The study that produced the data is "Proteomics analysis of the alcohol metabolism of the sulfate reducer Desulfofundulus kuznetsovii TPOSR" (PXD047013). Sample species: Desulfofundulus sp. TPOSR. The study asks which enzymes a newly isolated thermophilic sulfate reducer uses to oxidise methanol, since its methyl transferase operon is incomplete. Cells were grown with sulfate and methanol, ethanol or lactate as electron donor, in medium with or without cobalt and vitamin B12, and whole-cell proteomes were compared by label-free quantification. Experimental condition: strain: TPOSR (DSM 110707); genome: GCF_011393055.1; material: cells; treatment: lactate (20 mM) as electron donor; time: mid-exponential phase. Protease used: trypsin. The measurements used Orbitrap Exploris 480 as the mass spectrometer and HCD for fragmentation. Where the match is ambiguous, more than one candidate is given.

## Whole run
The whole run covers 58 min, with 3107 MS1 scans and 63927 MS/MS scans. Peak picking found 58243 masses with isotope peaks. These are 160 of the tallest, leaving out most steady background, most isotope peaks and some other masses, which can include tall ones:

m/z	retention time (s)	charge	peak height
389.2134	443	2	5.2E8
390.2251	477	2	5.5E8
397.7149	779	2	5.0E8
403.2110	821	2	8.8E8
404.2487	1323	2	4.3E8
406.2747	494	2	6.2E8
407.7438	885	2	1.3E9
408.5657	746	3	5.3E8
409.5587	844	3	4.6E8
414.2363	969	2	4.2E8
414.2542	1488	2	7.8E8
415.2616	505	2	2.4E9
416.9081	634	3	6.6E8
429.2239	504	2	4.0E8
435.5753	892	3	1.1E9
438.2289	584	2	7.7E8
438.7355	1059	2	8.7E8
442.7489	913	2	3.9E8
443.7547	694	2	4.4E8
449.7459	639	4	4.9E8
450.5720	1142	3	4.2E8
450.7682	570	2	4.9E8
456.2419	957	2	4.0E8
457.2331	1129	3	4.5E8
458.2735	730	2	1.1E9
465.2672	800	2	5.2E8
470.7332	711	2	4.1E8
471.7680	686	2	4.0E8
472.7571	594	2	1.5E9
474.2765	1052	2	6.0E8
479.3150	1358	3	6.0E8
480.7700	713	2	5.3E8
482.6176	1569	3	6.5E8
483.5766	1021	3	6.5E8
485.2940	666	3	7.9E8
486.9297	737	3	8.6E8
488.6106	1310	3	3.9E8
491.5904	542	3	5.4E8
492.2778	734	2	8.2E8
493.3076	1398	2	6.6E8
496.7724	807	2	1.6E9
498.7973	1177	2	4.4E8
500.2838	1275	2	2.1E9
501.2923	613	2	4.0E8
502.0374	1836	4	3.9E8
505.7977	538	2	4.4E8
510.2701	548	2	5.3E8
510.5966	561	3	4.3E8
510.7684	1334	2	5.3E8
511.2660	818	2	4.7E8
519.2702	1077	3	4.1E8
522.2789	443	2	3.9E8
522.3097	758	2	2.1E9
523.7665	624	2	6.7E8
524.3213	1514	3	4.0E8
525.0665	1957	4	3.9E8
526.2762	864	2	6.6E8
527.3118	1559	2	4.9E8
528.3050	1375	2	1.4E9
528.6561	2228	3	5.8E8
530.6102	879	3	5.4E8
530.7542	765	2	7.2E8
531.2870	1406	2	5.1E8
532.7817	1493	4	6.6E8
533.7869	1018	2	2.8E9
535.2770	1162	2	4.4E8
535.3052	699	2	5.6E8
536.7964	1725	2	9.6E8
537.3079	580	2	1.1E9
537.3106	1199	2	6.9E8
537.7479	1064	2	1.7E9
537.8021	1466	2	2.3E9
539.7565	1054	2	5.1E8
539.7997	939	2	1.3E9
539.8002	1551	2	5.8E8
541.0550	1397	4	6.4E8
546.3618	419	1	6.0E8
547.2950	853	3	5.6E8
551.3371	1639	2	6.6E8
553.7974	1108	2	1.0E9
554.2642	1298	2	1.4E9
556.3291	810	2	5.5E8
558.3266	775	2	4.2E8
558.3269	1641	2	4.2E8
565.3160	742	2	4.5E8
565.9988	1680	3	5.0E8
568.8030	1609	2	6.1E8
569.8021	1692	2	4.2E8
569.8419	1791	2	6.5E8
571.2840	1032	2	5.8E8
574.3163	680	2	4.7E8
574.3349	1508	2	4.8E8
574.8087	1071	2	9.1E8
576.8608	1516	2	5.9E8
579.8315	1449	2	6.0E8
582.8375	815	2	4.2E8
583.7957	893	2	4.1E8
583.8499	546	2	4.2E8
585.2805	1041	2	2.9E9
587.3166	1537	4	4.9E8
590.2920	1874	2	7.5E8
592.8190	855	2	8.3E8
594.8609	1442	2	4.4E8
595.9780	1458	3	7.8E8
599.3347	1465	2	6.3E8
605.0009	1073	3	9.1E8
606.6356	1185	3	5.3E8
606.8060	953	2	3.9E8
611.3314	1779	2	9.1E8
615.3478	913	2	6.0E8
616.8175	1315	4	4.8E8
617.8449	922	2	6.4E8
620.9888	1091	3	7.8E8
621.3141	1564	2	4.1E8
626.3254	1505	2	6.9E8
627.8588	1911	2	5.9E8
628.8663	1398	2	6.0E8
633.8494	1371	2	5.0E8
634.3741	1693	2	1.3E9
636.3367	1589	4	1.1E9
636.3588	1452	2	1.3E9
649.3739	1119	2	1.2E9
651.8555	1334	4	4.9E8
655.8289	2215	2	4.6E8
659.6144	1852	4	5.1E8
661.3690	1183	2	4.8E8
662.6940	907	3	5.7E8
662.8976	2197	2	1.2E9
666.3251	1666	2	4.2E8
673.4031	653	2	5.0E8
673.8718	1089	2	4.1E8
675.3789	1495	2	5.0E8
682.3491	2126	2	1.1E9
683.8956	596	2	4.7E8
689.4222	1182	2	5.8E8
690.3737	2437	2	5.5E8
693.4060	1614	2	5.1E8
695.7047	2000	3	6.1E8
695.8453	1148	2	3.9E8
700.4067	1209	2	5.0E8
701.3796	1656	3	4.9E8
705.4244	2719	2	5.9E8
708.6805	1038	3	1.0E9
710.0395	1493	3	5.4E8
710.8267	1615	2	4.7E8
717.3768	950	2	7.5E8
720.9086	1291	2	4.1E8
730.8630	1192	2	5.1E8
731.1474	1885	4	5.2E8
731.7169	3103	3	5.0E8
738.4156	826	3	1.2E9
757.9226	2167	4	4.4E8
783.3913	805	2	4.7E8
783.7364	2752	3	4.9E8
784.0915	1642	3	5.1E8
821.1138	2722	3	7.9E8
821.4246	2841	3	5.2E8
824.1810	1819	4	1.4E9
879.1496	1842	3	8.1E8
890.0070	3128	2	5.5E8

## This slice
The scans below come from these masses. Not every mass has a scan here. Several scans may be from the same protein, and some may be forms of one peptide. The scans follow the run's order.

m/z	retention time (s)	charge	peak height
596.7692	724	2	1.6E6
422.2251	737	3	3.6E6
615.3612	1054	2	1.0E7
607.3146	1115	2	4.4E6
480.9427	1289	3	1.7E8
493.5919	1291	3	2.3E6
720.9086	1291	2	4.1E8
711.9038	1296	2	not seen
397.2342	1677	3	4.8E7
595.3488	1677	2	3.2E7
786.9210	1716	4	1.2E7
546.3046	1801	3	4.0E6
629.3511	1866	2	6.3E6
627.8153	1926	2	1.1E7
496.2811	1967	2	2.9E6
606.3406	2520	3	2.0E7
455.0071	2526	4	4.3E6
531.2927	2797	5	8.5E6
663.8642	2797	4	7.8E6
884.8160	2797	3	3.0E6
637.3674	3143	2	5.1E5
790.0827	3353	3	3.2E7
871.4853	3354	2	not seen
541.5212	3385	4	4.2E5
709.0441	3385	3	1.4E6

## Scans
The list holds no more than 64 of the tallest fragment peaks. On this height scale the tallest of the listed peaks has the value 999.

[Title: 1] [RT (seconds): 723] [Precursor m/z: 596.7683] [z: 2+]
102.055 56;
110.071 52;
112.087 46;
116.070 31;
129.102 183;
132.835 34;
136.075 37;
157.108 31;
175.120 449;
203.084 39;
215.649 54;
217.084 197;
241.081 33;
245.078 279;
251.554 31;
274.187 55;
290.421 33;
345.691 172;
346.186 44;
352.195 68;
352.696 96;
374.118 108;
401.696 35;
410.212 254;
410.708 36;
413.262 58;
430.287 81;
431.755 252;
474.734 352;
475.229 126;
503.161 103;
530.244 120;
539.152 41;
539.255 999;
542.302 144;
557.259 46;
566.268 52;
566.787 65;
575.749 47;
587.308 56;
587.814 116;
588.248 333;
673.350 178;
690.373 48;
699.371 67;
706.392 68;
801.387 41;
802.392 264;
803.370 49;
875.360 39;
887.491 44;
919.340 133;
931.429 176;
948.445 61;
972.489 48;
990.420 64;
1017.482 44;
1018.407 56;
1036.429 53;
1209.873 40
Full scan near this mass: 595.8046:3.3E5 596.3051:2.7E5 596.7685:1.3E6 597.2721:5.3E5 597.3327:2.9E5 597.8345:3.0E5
Best candidate: DEEEMERVR - almost certain, 99%
Source protein: Glycolate oxidase (SAMN02745219_02946, A0A1M6KQQ4, Desulfofundulus thermosubterraneus)
Matched peaks: 102.055 immonium E, 112.087 immonium R-NH3, 157.108 y1-H2O, 175.120 y1, 217.084 a2, 245.078 b2, 274.187 y2, 345.691 y5++, 374.118 b3, 401.696 y6-NH3++, 410.212 y6++, 413.262 y3-NH3, 430.287 y3, 474.734 y7++, 503.161 b4, 530.244 y8-H2O++, 539.255 y8++, 542.302 y4-NH3, 588.248 prec-NH3++, 673.350 y5-NH3, 690.373 y5, 802.392 y6-NH3, 919.340 b7, 931.429 y7-NH3, 948.445 y7, 990.420 a8, 1018.407 b8

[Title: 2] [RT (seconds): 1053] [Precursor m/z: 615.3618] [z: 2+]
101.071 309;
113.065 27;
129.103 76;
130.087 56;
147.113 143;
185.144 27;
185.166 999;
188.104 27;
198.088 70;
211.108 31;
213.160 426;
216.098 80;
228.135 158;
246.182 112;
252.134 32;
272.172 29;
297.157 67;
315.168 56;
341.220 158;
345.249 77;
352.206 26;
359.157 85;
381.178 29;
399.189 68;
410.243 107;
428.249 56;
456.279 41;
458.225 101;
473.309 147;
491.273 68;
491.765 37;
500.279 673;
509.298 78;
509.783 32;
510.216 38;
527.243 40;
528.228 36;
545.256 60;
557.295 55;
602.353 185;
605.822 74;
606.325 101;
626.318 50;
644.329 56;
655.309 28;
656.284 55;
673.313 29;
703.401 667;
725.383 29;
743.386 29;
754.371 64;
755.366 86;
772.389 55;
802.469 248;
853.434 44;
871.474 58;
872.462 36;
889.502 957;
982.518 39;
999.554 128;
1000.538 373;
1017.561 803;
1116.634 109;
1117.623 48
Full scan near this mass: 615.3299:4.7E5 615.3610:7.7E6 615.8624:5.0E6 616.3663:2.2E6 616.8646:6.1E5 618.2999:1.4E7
Best candidate: IVQSVTEQVVK - almost certain, 99%
Source protein: Malate dehydrogenase (mdh, A0A1M6BJ77, Desulfofundulus thermosubterraneus)
Matched peaks: 101.071 immonium Q, 129.103 y1-H2O, 130.087 y1-NH3, 147.113 y1, 185.166 a2, 188.104 QS-CO internal, 198.088 QS-H2O internal, 213.160 b2, 216.098 QS internal, 228.135 VQ internal, 246.182 y2, 297.157 VQS-H2O internal, 315.168 VQS internal, 341.220 b3, 345.249 y3, 352.206 y6++, 359.157 TEQ internal, 410.243 b4-H2O, 428.249 b4, 456.279 y4-NH3, 458.225 VTEQ internal, 473.309 y4, 500.279 y9-H2O++, 602.353 y5, 703.401 y6, 802.469 y7, 889.502 y8, 999.554 y9-H2O, 1000.538 y9-NH3, 1017.561 y9, 1116.634 y10

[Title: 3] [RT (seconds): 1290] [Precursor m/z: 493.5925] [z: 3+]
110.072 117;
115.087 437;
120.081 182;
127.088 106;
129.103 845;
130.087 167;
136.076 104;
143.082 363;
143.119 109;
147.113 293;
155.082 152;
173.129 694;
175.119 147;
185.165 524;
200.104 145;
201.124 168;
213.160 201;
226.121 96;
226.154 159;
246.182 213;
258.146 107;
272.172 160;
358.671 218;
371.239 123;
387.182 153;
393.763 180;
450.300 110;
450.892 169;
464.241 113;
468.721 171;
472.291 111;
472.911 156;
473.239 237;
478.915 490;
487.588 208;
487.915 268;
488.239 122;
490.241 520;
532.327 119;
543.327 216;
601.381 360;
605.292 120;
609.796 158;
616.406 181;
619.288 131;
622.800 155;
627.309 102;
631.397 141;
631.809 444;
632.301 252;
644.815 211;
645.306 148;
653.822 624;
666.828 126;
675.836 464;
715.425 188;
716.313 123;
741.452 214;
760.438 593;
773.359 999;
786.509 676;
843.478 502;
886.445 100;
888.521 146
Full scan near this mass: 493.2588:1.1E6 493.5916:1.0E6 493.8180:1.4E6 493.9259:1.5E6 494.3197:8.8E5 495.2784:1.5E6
Best candidate: KPTTILEDATVPR, carrying a calcium ion in place of two protons (+37.947 Da) at an undetermined site - about even, 40%
Source protein: Glycolate oxidase (SAMN02745219_02946, A0A1M6KQQ4, Desulfofundulus thermosubterraneus), if the peptide is right
Matched peaks: 175.119 y1, 226.154 b2, 272.172 y2, 371.239 y3, 450.892 y12+++, 468.721 b8++, 472.291 y4, 487.588 prec-H2O+++, 487.915 prec-NH3+++, 543.327 y5, 627.309 y11++, 666.828 y12-H2O++, 675.836 y12++

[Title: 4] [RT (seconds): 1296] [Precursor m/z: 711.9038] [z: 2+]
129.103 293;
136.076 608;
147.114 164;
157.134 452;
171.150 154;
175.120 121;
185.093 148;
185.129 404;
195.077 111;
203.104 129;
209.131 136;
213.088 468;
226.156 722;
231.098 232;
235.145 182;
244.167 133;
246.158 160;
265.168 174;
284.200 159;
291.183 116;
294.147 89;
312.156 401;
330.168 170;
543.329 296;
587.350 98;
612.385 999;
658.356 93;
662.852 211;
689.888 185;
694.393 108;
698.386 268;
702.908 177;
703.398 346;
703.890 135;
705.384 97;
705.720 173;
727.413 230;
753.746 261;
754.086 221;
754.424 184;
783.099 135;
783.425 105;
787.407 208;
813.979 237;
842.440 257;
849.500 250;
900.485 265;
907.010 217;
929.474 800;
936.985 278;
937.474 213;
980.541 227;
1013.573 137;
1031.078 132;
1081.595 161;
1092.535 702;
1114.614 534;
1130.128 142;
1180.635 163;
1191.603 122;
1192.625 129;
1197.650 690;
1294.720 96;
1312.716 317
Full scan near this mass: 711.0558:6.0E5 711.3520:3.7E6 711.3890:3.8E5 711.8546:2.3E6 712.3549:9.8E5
Best candidate: KPT[-18.0106]TILEDATVPR - highly likely, 90%
Source protein: Glycolate oxidase (SAMN02745219_02946, A0A1M6KQQ4, Desulfofundulus thermosubterraneus)
Matched peaks: 175.120 y1, 209.131 b2-NH3, 226.156 b2, 291.183 b3-H2O, 543.329 y5, 658.356 y6, 702.908 prec-H2O++, 703.398 prec-NH3++, 787.407 y7, 900.485 y8, 1013.573 y9, 1114.614 y10, 1180.635 y11-NH3, 1197.650 y11, 1294.720 y12

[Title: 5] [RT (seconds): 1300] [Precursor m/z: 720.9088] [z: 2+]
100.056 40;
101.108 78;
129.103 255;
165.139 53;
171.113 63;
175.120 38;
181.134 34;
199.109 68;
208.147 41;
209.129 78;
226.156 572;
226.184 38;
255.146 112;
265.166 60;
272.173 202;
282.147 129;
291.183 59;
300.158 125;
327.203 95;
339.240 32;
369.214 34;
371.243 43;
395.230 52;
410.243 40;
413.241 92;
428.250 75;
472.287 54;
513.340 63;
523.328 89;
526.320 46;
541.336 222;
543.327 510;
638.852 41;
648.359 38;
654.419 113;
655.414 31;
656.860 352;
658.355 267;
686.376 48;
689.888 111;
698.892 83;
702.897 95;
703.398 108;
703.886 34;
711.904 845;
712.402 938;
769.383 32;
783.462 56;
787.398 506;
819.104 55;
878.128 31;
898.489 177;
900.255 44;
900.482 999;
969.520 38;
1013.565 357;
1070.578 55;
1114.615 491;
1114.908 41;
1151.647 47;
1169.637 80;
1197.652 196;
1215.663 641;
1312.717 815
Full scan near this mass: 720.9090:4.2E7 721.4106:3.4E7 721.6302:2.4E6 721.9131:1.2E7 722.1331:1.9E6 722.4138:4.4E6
Against scan 4, the neutral mass is about 18.01 Da heavier. The peaks in common include scan 4's b2, y1, y5, y6, y7, y8, y9 and y10. Shifted by that mass: that scan's y11 to 1215.663, y12 to 1312.717.
Best candidate: KPTTILEDATVPR - almost certain, 99%
Source protein: Glycolate oxidase (SAMN02745219_02946, A0A1M6KQQ4, Desulfofundulus thermosubterraneus)
Matched peaks: 101.108 a1, 171.113 PT-CO internal, 175.120 y1, 199.109 PT internal, 208.147 b2-H2O, 209.129 b2-NH3, 226.156 b2, 255.146 y2-NH3, 272.173 y2, 282.147 PTT-H2O internal, 300.158 PTT internal, 327.203 b3, 369.214 ATVP internal, 371.243 y3, 410.243 b4-H2O, 413.241 PTTI internal, 428.250 b4, 472.287 y4, 513.340 a5, 523.328 b5-H2O, 541.336 b5, 543.327 y5, 654.419 b6, 656.860 y12++, 658.355 y6, 711.904 prec-H2O++, 712.402 prec-NH3++, 769.383 y7-H2O, 783.462 b7, 787.398 y7, 898.489 b8, 900.482 y8, 969.520 b9, 1013.565 y9, 1070.578 b10, 1114.615 y10, 1169.637 b11, 1197.652 y11-H2O, 1215.663 y11, 1312.717 y12

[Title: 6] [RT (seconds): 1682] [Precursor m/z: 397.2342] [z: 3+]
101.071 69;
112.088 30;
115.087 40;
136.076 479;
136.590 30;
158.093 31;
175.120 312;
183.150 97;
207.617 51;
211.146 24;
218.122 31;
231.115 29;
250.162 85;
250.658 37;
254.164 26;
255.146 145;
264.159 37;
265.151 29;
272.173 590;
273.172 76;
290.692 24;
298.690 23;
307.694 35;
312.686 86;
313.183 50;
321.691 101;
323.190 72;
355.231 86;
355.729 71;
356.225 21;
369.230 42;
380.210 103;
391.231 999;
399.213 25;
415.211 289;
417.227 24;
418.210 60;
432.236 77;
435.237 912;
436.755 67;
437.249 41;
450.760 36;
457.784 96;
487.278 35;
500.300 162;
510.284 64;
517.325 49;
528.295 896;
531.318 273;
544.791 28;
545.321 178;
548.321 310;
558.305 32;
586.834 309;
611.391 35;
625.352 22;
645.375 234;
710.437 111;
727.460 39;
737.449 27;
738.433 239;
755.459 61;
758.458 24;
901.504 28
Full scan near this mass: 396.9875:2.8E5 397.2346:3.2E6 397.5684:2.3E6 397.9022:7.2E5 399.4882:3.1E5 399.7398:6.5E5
Best candidate: QFRLPIYPR - almost certain, 99%
Source protein: Glycolate oxidase (SAMN02745219_02946, A0A1M6KQQ4, Desulfofundulus thermosubterraneus)
Matched peaks: 101.071 a1, 112.088 immonium R-NH3, 136.076 immonium Y, 136.590 y2++, 158.093 y1-NH3, 175.120 y1, 183.150 LP-CO internal, 207.617 b3-H2O++, 211.146 LP internal, 218.122 y3++, 254.164 y2-H2O, 255.146 y2-NH3, 264.159 b4-H2O++, 272.173 y2, 312.686 b5-H2O++, 321.691 b5++, 323.190 y5++, 369.230 b6-H2O++, 391.231 prec-H2O+++, 415.211 b3-NH3, 417.227 y3-H2O, 418.210 y3-NH3, 432.236 b3, 435.237 y3, 450.760 b7-H2O++, 457.784 y7++, 517.325 a4, 528.295 b4-NH3, 531.318 y8++, 545.321 b4, 548.321 y4, 625.352 b5-NH3, 645.375 y5, 727.460 a6, 737.449 b6-H2O, 738.433 b6-NH3, 755.459 b6, 758.458 y6, 901.504 b7-NH3

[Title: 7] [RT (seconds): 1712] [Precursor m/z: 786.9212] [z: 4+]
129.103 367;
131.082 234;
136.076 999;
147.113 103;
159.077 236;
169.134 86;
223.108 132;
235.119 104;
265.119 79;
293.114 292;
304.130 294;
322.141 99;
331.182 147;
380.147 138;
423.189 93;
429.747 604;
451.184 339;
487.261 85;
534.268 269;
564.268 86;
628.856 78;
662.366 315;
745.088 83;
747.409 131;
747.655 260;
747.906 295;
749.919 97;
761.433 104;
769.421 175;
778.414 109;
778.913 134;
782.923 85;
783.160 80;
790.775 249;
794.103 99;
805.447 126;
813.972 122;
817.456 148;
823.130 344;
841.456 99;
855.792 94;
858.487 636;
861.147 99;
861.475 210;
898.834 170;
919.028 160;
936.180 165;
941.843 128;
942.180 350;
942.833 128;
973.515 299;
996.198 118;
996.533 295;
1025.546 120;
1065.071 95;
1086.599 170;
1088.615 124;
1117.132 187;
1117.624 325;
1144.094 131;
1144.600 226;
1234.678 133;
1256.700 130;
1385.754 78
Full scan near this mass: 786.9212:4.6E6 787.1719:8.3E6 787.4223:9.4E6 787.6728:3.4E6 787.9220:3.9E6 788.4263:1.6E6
Best candidate: no reliable match

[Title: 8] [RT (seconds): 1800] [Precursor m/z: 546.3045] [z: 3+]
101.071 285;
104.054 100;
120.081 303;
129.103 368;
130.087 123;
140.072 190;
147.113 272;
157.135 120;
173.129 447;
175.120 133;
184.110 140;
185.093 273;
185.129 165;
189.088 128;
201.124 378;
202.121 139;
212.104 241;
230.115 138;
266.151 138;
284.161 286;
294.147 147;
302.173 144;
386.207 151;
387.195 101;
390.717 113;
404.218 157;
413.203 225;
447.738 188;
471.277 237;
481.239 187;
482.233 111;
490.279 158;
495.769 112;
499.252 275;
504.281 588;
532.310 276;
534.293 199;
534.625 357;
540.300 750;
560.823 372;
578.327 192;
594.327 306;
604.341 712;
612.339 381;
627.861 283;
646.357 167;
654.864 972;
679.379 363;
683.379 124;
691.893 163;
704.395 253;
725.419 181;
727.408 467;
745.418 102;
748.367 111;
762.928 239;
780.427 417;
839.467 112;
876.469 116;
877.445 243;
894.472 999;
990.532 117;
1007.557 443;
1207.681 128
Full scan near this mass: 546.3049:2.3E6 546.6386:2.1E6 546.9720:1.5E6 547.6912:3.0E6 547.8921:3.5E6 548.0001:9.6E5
Best candidate: QTVTSLLNTFKQEK - almost certain, 99%
Source protein: Helix-turn-helix domain-containing protein (GFC01_11320, A0A6N7ITQ0, Desulfofundulus thermobenzoicus)
Matched peaks: 101.071 a1, 120.081 immonium F, 129.103 y1-H2O, 130.087 y1-NH3, 147.113 y1, 173.129 TV-CO internal, 189.088 TS internal, 201.124 TV internal, 202.121 a2, 212.104 b2-H2O, 230.115 b2, 284.161 TVT-H2O internal, 302.173 TVT internal, 386.207 y3-H2O, 390.717 y6++, 404.218 y3, 413.203 b4-NH3, 447.738 y7++, 495.769 y8-NH3++, 499.252 b5-H2O, 504.281 y8++, 532.310 y4, 540.300 prec-H2O+++, 560.823 y9++, 604.341 y10++, 612.339 b6-H2O, 646.357 y11-NH3++, 654.864 y11++, 679.379 y5, 704.395 y12++, 725.419 b7-H2O, 780.427 y6, 839.467 b8-H2O, 876.469 y7-H2O, 877.445 y7-NH3, 894.472 y7, 990.532 y8-NH3, 1007.557 y8, 1207.681 y10

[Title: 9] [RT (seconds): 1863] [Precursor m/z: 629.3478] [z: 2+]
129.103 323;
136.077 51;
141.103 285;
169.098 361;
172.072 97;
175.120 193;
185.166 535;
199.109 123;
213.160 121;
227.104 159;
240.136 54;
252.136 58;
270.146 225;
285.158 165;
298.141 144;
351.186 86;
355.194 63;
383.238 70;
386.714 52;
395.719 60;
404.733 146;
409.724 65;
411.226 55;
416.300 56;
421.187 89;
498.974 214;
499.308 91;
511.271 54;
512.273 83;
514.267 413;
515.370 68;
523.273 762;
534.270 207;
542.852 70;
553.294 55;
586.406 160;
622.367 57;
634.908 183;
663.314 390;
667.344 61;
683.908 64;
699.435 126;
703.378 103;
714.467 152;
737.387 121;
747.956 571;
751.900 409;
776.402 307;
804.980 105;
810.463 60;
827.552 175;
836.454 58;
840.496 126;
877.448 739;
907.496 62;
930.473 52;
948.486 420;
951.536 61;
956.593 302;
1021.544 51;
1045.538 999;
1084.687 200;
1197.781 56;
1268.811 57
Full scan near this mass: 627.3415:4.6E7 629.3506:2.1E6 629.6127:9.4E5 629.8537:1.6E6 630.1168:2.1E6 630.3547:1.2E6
Best candidate: VIPATLEIMDR - almost certain, 99%
Source protein: Glycolate oxidase (SAMN02745219_02946, A0A1M6KQQ4, Desulfofundulus thermosubterraneus)
Matched peaks: 141.103 PA-CO internal, 169.098 PA internal, 175.120 y1, 185.166 a2, 213.160 b2, 252.136 PAT-H2O internal, 270.146 PAT internal, 421.187 y3, 512.273 PATLE internal, 514.267 y9-H2O++, 523.273 y9++, 534.270 y4, 663.314 y5, 776.402 y6, 877.448 y7, 930.473 y8-H2O, 948.486 y8, 1045.538 y9

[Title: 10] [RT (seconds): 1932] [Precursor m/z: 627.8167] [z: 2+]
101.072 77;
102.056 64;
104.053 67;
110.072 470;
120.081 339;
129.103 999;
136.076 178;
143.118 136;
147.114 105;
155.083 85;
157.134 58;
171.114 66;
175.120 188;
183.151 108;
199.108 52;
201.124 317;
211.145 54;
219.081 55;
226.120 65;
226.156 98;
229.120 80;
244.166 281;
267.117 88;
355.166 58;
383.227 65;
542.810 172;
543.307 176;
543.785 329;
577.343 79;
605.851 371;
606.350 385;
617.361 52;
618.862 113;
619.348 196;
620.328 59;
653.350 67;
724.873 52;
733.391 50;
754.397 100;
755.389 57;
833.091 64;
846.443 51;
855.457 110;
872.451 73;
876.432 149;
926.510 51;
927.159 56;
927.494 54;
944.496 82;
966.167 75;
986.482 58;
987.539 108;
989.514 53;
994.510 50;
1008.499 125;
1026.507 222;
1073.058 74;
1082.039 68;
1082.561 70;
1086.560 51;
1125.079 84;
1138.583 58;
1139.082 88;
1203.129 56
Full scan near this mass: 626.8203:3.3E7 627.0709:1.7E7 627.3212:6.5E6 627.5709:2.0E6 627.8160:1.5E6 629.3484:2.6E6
Best candidate: DIGNTTLMSFR - highly likely, 90%
Source protein: a variant or close relative of ADP-ribosyl-[dinitrogen reductase] hydrolase (SAMN02745219_01424, A0A1M6FAJ8, Desulfofundulus thermosubterraneus)
Matched peaks: 104.053 immonium M, 120.081 immonium F, 175.120 y1, 201.124 a2, 229.120 b2, 653.350 y5, 754.397 y6, 1008.499 y9-H2O, 1026.507 y9

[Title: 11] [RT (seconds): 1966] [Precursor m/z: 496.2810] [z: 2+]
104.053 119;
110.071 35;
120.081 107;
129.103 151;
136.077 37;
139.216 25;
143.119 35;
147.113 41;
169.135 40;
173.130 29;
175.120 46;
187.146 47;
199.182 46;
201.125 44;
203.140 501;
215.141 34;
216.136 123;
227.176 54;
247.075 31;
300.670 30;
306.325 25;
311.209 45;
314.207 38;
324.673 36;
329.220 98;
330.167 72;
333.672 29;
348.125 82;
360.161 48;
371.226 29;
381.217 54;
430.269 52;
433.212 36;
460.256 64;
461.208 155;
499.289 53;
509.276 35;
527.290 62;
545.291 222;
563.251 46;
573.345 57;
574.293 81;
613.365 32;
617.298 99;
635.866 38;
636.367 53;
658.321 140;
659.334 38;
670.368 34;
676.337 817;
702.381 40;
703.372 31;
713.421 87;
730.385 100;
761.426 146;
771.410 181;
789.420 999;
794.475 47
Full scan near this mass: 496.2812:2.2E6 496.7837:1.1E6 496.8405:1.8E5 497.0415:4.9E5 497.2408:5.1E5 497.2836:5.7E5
Best candidate: SKITDMLLA - almost certain, 99%
Source protein: Glycolate oxidase (SAMN02745219_02946, A0A1M6KQQ4, Desulfofundulus thermosubterraneus)
Matched peaks: 104.053 immonium M, 187.146 IT-CO internal, 199.182 LL-CO internal, 203.140 y2, 215.141 IT internal, 216.136 b2, 227.176 LL internal, 247.075 DM internal, 311.209 b3-H2O, 329.220 b3, 330.167 ITD internal, 348.125 TDM internal, 360.161 DML internal, 430.269 b4, 461.208 ITDM internal, 527.290 b5-H2O, 545.291 b5, 658.321 b6-H2O, 676.337 b6, 761.426 a7, 771.410 b7-H2O, 789.420 b7

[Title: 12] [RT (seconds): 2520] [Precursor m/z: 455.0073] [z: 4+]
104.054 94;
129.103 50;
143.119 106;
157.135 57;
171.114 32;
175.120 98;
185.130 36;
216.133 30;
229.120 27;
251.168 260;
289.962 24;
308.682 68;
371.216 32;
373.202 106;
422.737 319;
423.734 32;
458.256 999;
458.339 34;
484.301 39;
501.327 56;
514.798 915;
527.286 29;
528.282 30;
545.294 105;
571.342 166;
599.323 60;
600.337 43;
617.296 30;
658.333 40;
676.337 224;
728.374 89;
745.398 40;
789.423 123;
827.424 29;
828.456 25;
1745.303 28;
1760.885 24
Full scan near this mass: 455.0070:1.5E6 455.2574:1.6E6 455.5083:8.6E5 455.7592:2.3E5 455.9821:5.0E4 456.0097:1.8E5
Best candidate: no confident match

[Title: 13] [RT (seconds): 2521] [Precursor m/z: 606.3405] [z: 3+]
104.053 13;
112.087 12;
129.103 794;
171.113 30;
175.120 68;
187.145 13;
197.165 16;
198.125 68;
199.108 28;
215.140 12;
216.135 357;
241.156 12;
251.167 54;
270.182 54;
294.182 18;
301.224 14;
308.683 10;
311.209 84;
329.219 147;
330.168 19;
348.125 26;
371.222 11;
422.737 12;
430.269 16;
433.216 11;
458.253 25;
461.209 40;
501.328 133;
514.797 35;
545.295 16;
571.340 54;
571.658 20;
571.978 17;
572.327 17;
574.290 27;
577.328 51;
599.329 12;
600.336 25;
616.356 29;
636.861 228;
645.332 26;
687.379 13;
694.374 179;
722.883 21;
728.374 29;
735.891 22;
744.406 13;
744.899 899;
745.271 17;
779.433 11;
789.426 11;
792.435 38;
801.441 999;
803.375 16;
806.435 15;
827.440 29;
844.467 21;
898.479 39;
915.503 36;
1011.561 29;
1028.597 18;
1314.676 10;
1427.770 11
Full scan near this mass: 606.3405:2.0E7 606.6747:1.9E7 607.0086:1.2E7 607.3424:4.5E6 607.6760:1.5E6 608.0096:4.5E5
Best candidate: no peptide assigned

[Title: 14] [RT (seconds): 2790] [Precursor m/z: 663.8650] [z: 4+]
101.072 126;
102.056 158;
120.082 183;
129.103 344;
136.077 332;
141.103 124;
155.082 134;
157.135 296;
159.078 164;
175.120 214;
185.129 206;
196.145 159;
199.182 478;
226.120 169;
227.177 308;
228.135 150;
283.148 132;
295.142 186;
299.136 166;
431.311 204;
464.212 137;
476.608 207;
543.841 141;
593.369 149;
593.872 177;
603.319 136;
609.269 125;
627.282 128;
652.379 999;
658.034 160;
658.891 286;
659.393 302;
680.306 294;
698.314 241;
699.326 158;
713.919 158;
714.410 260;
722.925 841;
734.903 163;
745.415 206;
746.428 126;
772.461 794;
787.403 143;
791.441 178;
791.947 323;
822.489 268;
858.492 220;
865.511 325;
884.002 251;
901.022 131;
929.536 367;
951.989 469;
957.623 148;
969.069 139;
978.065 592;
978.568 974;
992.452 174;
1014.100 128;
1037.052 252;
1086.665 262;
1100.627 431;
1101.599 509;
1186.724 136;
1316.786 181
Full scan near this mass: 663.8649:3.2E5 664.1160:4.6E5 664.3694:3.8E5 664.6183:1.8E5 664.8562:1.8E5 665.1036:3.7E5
Best candidate: TGSAFYAPGASVVQMVEAVLKDKKR - almost certain, 99%
Source protein: Malate dehydrogenase (mdh, A0A1M6BJ77, Desulfofundulus thermosubterraneus)
Matched peaks: 101.072 immonium Q, 102.056 immonium E, 120.082 immonium F, 136.077 immonium Y, 155.082 PG internal, 159.078 b2, 175.120 y1, 226.120 APG internal, 228.135 VQ internal, 299.136 b4-H2O, 431.311 y3, 464.212 b5, 543.841 y9++, 593.369 y10++, 593.872 y10++ 13C, 609.269 b6-H2O, 627.282 b6, 652.379 y18+++, 658.891 y11++, 659.393 y11++ 13C, 680.306 b7-H2O, 698.314 b7, 713.919 y12-H2O++, 714.410 y12-NH3++, 722.925 y12++, 772.461 y13++, 865.511 y15++, 901.022 y16++, 929.536 y17++, 957.623 y8, 969.069 y18-H2O++, 978.065 y18++, 978.568 y18++ 13C, 992.452 b11-H2O, 1086.665 y9, 1316.786 y11

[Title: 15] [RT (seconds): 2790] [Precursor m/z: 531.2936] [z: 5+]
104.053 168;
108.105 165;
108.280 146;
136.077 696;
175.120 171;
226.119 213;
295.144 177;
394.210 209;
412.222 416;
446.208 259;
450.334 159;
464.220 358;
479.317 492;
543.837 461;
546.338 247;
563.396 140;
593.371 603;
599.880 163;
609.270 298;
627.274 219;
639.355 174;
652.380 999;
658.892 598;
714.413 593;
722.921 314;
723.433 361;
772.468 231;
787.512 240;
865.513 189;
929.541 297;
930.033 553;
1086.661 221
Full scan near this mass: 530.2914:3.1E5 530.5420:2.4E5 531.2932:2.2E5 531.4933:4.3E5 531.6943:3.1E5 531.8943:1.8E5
The same neutral mass as scan 14, in a different charge state and at about the same time. Shared peaks include that scan's y9++, y10++, y11++, y12++, y13++, y15++, y17++ and y18+++.
Best candidate: TGSAFYAPGASVVQMVEAVLKDKKR - almost certain, 99%
Source protein: Malate dehydrogenase (mdh, A0A1M6BJ77, Desulfofundulus thermosubterraneus)
Matched peaks: 104.053 immonium M, 136.077 immonium Y, 175.120 y1, 226.119 APG internal, 412.222 PGASV internal, 446.208 b5-H2O, 464.220 b5, 479.317 y8++, 543.837 y9++, 546.338 y4, 593.371 y10++, 609.270 b6-H2O, 627.274 b6, 652.380 y18+++, 658.892 y11++, 714.413 y12-NH3++, 722.921 y12++, 772.468 y13++, 787.512 y6, 865.513 y15++, 929.541 y17++, 1086.661 y9

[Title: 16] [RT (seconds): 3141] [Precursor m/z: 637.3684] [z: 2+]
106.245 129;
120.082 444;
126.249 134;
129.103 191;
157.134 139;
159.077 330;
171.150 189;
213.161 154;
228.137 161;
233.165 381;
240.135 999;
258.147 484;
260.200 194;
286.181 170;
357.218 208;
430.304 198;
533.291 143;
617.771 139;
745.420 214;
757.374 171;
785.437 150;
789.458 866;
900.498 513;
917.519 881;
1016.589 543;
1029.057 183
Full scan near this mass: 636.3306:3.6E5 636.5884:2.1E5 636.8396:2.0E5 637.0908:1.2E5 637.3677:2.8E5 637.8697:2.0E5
Best candidate: ASVVQMVEAVLK - almost certain, 99%
Source protein: Malate dehydrogenase (mdh, A0A1M6BJ77, Desulfofundulus thermosubterraneus)
Matched peaks: 129.103 y1-H2O, 159.077 b2, 213.161 VL internal, 228.137 VQ internal, 240.135 b3-H2O, 258.147 b3, 260.200 y2, 357.218 b4, 430.304 y4, 789.458 y7, 900.498 y8-NH3, 917.519 y8, 1016.589 y9

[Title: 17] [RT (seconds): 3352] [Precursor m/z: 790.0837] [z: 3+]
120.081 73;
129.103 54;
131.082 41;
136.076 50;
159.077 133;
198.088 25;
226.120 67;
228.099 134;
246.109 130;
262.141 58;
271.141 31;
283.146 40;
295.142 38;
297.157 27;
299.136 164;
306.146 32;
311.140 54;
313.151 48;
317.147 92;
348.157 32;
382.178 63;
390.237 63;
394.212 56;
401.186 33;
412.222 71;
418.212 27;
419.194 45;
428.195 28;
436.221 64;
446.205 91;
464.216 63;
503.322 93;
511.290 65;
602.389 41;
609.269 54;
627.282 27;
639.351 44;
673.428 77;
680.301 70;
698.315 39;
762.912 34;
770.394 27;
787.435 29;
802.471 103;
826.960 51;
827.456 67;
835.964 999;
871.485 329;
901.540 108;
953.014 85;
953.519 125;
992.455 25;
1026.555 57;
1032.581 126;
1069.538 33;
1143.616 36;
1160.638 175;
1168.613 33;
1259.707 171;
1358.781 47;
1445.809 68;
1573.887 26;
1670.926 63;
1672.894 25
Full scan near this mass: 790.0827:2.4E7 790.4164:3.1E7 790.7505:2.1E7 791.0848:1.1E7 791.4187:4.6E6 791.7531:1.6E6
Relative to scan 14, the neutral mass is about 284.20 Da lighter. Recurring here: that scan's b2, b5, b6 and b7. Shifted by that mass, divided by the ion's charge: scan 14's y8 to 673.428 (y6 here), y9 to 802.471 (y7 here), y11 to 1032.581 (y9 here), y17++ to 787.435 (y15++ here), y18++ to 835.964 (y16++ here).
Best candidate: TGSAFYAPGASVVQMVEAVLKDK - almost certain, 99%
Source protein: Malate dehydrogenase (mdh, A0A1M6BJ77, Desulfofundulus thermosubterraneus)
Matched peaks: 120.081 immonium F, 129.103 y1-H2O, 131.082 a2, 136.076 immonium Y, 159.077 b2, 226.120 APG internal, 228.099 b3-H2O, 246.109 b3, 262.141 y2, 283.146 FY-CO internal, 297.157 APGA internal, 299.136 b4-H2O, 306.146 SAF internal, 311.140 FY internal, 313.151 PGAS internal, 317.147 b4, 382.178 AFY internal, 390.237 y3, 412.222 PGASV internal, 436.221 a5, 446.205 b5-H2O, 464.216 b5, 503.322 y4, 511.290 PGASVV internal, 602.389 y5, 609.269 b6-H2O, 627.282 b6, 673.428 y6, 680.301 b7-H2O, 698.315 b7, 787.435 y15++, 802.471 y7, 826.960 y16-H2O++, 827.456 y16-NH3++, 835.964 y16++, 871.485 y17++, 901.540 y8, 953.014 y18++, 953.519 y18++ 13C, 992.455 b11-H2O, 1026.555 y19++, 1032.581 y9, 1143.616 y10-NH3, 1160.638 y10, 1259.707 y11, 1358.781 y12, 1445.809 y13, 1670.926 y16

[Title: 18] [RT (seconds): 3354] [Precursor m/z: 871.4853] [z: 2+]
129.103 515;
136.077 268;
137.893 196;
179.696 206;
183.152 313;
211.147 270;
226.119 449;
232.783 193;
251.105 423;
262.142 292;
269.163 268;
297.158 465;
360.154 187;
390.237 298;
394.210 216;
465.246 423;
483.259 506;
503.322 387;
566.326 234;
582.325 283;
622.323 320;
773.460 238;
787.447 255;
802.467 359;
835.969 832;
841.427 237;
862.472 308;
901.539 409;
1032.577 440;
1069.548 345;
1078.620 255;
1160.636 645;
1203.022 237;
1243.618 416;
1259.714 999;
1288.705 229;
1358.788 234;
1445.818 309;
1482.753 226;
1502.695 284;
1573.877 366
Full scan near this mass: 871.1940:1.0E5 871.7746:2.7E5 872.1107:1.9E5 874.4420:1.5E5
Compared with scan 17, the neutral mass is about 626.27 Da lighter. Recurring here: that scan's y8, y9, y10, y11, y12, y13, y15++ and y16++.
Best candidate: APGASVVQMVEAVLKDK - almost certain, 99%
Source protein: Malate dehydrogenase (mdh, A0A1M6BJ77, Desulfofundulus thermosubterraneus)
Matched peaks: 129.103 y1-H2O, 226.119 b3, 262.142 y2, 269.163 a4, 297.158 b4, 390.237 y3, 465.246 b6-H2O, 483.259 b6, 503.322 y4, 582.325 b7, 787.447 y15++, 802.467 y7, 835.969 y16++, 841.427 b9, 862.472 prec-H2O++, 901.539 y8, 1032.577 y9, 1069.548 b11, 1160.636 y10, 1259.714 y11, 1358.788 y12, 1445.818 y13, 1573.877 y15

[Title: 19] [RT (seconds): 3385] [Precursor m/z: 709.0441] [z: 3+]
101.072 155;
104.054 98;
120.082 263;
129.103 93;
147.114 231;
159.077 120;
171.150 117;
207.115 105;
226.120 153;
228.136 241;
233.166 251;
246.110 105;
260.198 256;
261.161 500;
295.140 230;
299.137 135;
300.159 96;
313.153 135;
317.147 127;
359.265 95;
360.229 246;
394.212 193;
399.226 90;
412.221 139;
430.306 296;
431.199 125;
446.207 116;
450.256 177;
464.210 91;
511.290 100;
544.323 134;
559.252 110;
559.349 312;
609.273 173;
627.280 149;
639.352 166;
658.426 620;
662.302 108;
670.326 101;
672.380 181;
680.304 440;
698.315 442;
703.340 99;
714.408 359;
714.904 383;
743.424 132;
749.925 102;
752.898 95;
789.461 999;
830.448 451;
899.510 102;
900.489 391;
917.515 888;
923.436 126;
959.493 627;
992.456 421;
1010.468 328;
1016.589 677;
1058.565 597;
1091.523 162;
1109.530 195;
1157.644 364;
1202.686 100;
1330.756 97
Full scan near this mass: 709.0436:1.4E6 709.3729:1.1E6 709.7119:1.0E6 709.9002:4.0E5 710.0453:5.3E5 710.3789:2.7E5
Relative to scan 17, this peptide measures about 243.12 Da lighter. Recurring here: that scan's b2, b3, b4, b5, b6 and b7. Moved by the same mass: scan 17's y3 to 147.114 (y1 here), y4 to 260.198 (y2 here), y5 to 359.265 (y3 here), y6 to 430.306 (y4 here), y7 to 559.349 (y5 here).
Best candidate: TGSAFYAPGASVVQMVEAVLK - almost certain, 99%
Source protein: Malate dehydrogenase (mdh, A0A1M6BJ77, Desulfofundulus thermosubterraneus)
Matched peaks: 101.072 immonium Q, 104.054 immonium M, 120.082 immonium F, 129.103 y1-H2O, 147.114 y1, 159.077 b2, 226.120 APG internal, 228.136 VQ internal, 246.110 b3, 260.198 y2, 299.137 b4-H2O, 300.159 VEA internal, 313.153 PGAS internal, 317.147 b4, 359.265 y3, 399.226 VEAV internal, 412.221 PGASV internal, 430.306 y4, 431.199 MVEA internal, 446.207 b5-H2O, 450.256 y8-H2O++, 464.210 b5, 511.290 PGASVV internal, 559.349 y5, 609.273 b6-H2O, 627.280 b6, 658.426 y6, 670.326 a7, 680.304 b7-H2O, 698.315 b7, 714.408 y14++, 714.904 y14++ 13C, 749.925 y15++, 789.461 y7, 899.510 y8-H2O, 900.489 y8-NH3, 917.515 y8, 923.436 b10, 992.456 b11-H2O, 1010.468 b11, 1016.589 y9, 1091.523 b12-H2O, 1109.530 b12, 1202.686 y11, 1330.756 y13

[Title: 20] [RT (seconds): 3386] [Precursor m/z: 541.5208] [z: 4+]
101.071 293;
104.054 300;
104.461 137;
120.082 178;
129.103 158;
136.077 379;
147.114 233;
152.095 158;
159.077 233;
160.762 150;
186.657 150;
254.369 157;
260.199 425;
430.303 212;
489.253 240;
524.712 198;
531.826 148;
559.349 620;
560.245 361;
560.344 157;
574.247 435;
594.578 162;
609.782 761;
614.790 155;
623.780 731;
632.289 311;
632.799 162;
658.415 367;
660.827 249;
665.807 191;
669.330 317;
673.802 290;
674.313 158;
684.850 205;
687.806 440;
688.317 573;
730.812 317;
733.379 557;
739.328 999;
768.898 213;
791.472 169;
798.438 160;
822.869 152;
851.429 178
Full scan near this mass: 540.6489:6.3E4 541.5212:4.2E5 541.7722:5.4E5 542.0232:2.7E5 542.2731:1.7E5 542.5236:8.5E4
Best candidate: no confident match

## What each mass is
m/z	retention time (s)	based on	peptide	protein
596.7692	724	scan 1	DEEEMERVR	Glycolate oxidase (A0A1M6KQQ4)
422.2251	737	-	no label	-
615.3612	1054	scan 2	IVQSVTEQVVK	mdh
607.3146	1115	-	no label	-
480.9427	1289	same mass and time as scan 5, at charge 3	KPTTILEDATVPR	Glycolate oxidase (A0A1M6KQQ4)
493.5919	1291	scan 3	KPTTILEDATVPR and a calcium ion in place of two protons (+37.947 Da), position not fixed by the fragments (only a guess)	Glycolate oxidase (A0A1M6KQQ4), if the peptide is right
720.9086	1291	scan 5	KPTTILEDATVPR	Glycolate oxidase (A0A1M6KQQ4)
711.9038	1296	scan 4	KPT[-18.0106]TILEDATVPR	Glycolate oxidase (A0A1M6KQQ4)
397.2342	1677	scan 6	QFRLPIYPR	Glycolate oxidase (A0A1M6KQQ4)
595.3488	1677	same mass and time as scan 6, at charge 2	QFRLPIYPR	Glycolate oxidase (A0A1M6KQQ4)
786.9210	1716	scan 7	no label	-
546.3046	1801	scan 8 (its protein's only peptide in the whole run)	QTVTSLLNTFKQEK	Helix-turn-helix domain-containing protein (A0A6N7ITQ0) (rests on one peptide)
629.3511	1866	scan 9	VIPATLEIMDR	Glycolate oxidase (A0A1M6KQQ4)
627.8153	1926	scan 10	DIGNTTLMSFR	a variant or close relative of ADP-ribosyl-[dinitrogen reductase] hydrolase (A0A1M6FAJ8)
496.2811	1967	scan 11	SKITDMLLA	Glycolate oxidase (A0A1M6KQQ4)
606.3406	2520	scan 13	no label	-
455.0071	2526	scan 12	no label	-
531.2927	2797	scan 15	TGSAFYAPGASVVQMVEAVLKDKKR	mdh
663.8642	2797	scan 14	TGSAFYAPGASVVQMVEAVLKDKKR	mdh
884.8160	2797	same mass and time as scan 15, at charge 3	TGSAFYAPGASVVQMVEAVLKDKKR	mdh
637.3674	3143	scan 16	ASVVQMVEAVLK	mdh
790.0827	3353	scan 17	TGSAFYAPGASVVQMVEAVLKDK	mdh
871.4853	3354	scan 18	APGASVVQMVEAVLKDK	mdh
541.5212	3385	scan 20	no label	-
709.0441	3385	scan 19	TGSAFYAPGASVVQMVEAVLK	mdh

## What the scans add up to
- Scans 1, 4, 5, 6, 9 and 11: 5 peptides of Glycolate oxidase (SAMN02745219_02946, A0A1M6KQQ4, Desulfofundulus thermosubterraneus). These scans cover residues 63-71, 246-256, 334-355 and 388-396 of its 461 residues. Scan 3 may belong here too.
- Scans 2, 14, 15, 16, 17, 18 and 19: 6 peptides of Malate dehydrogenase (mdh, A0A1M6BJ77, Desulfofundulus thermosubterraneus). These scans cover residues 99-109 and 223-247 of its 310 residues.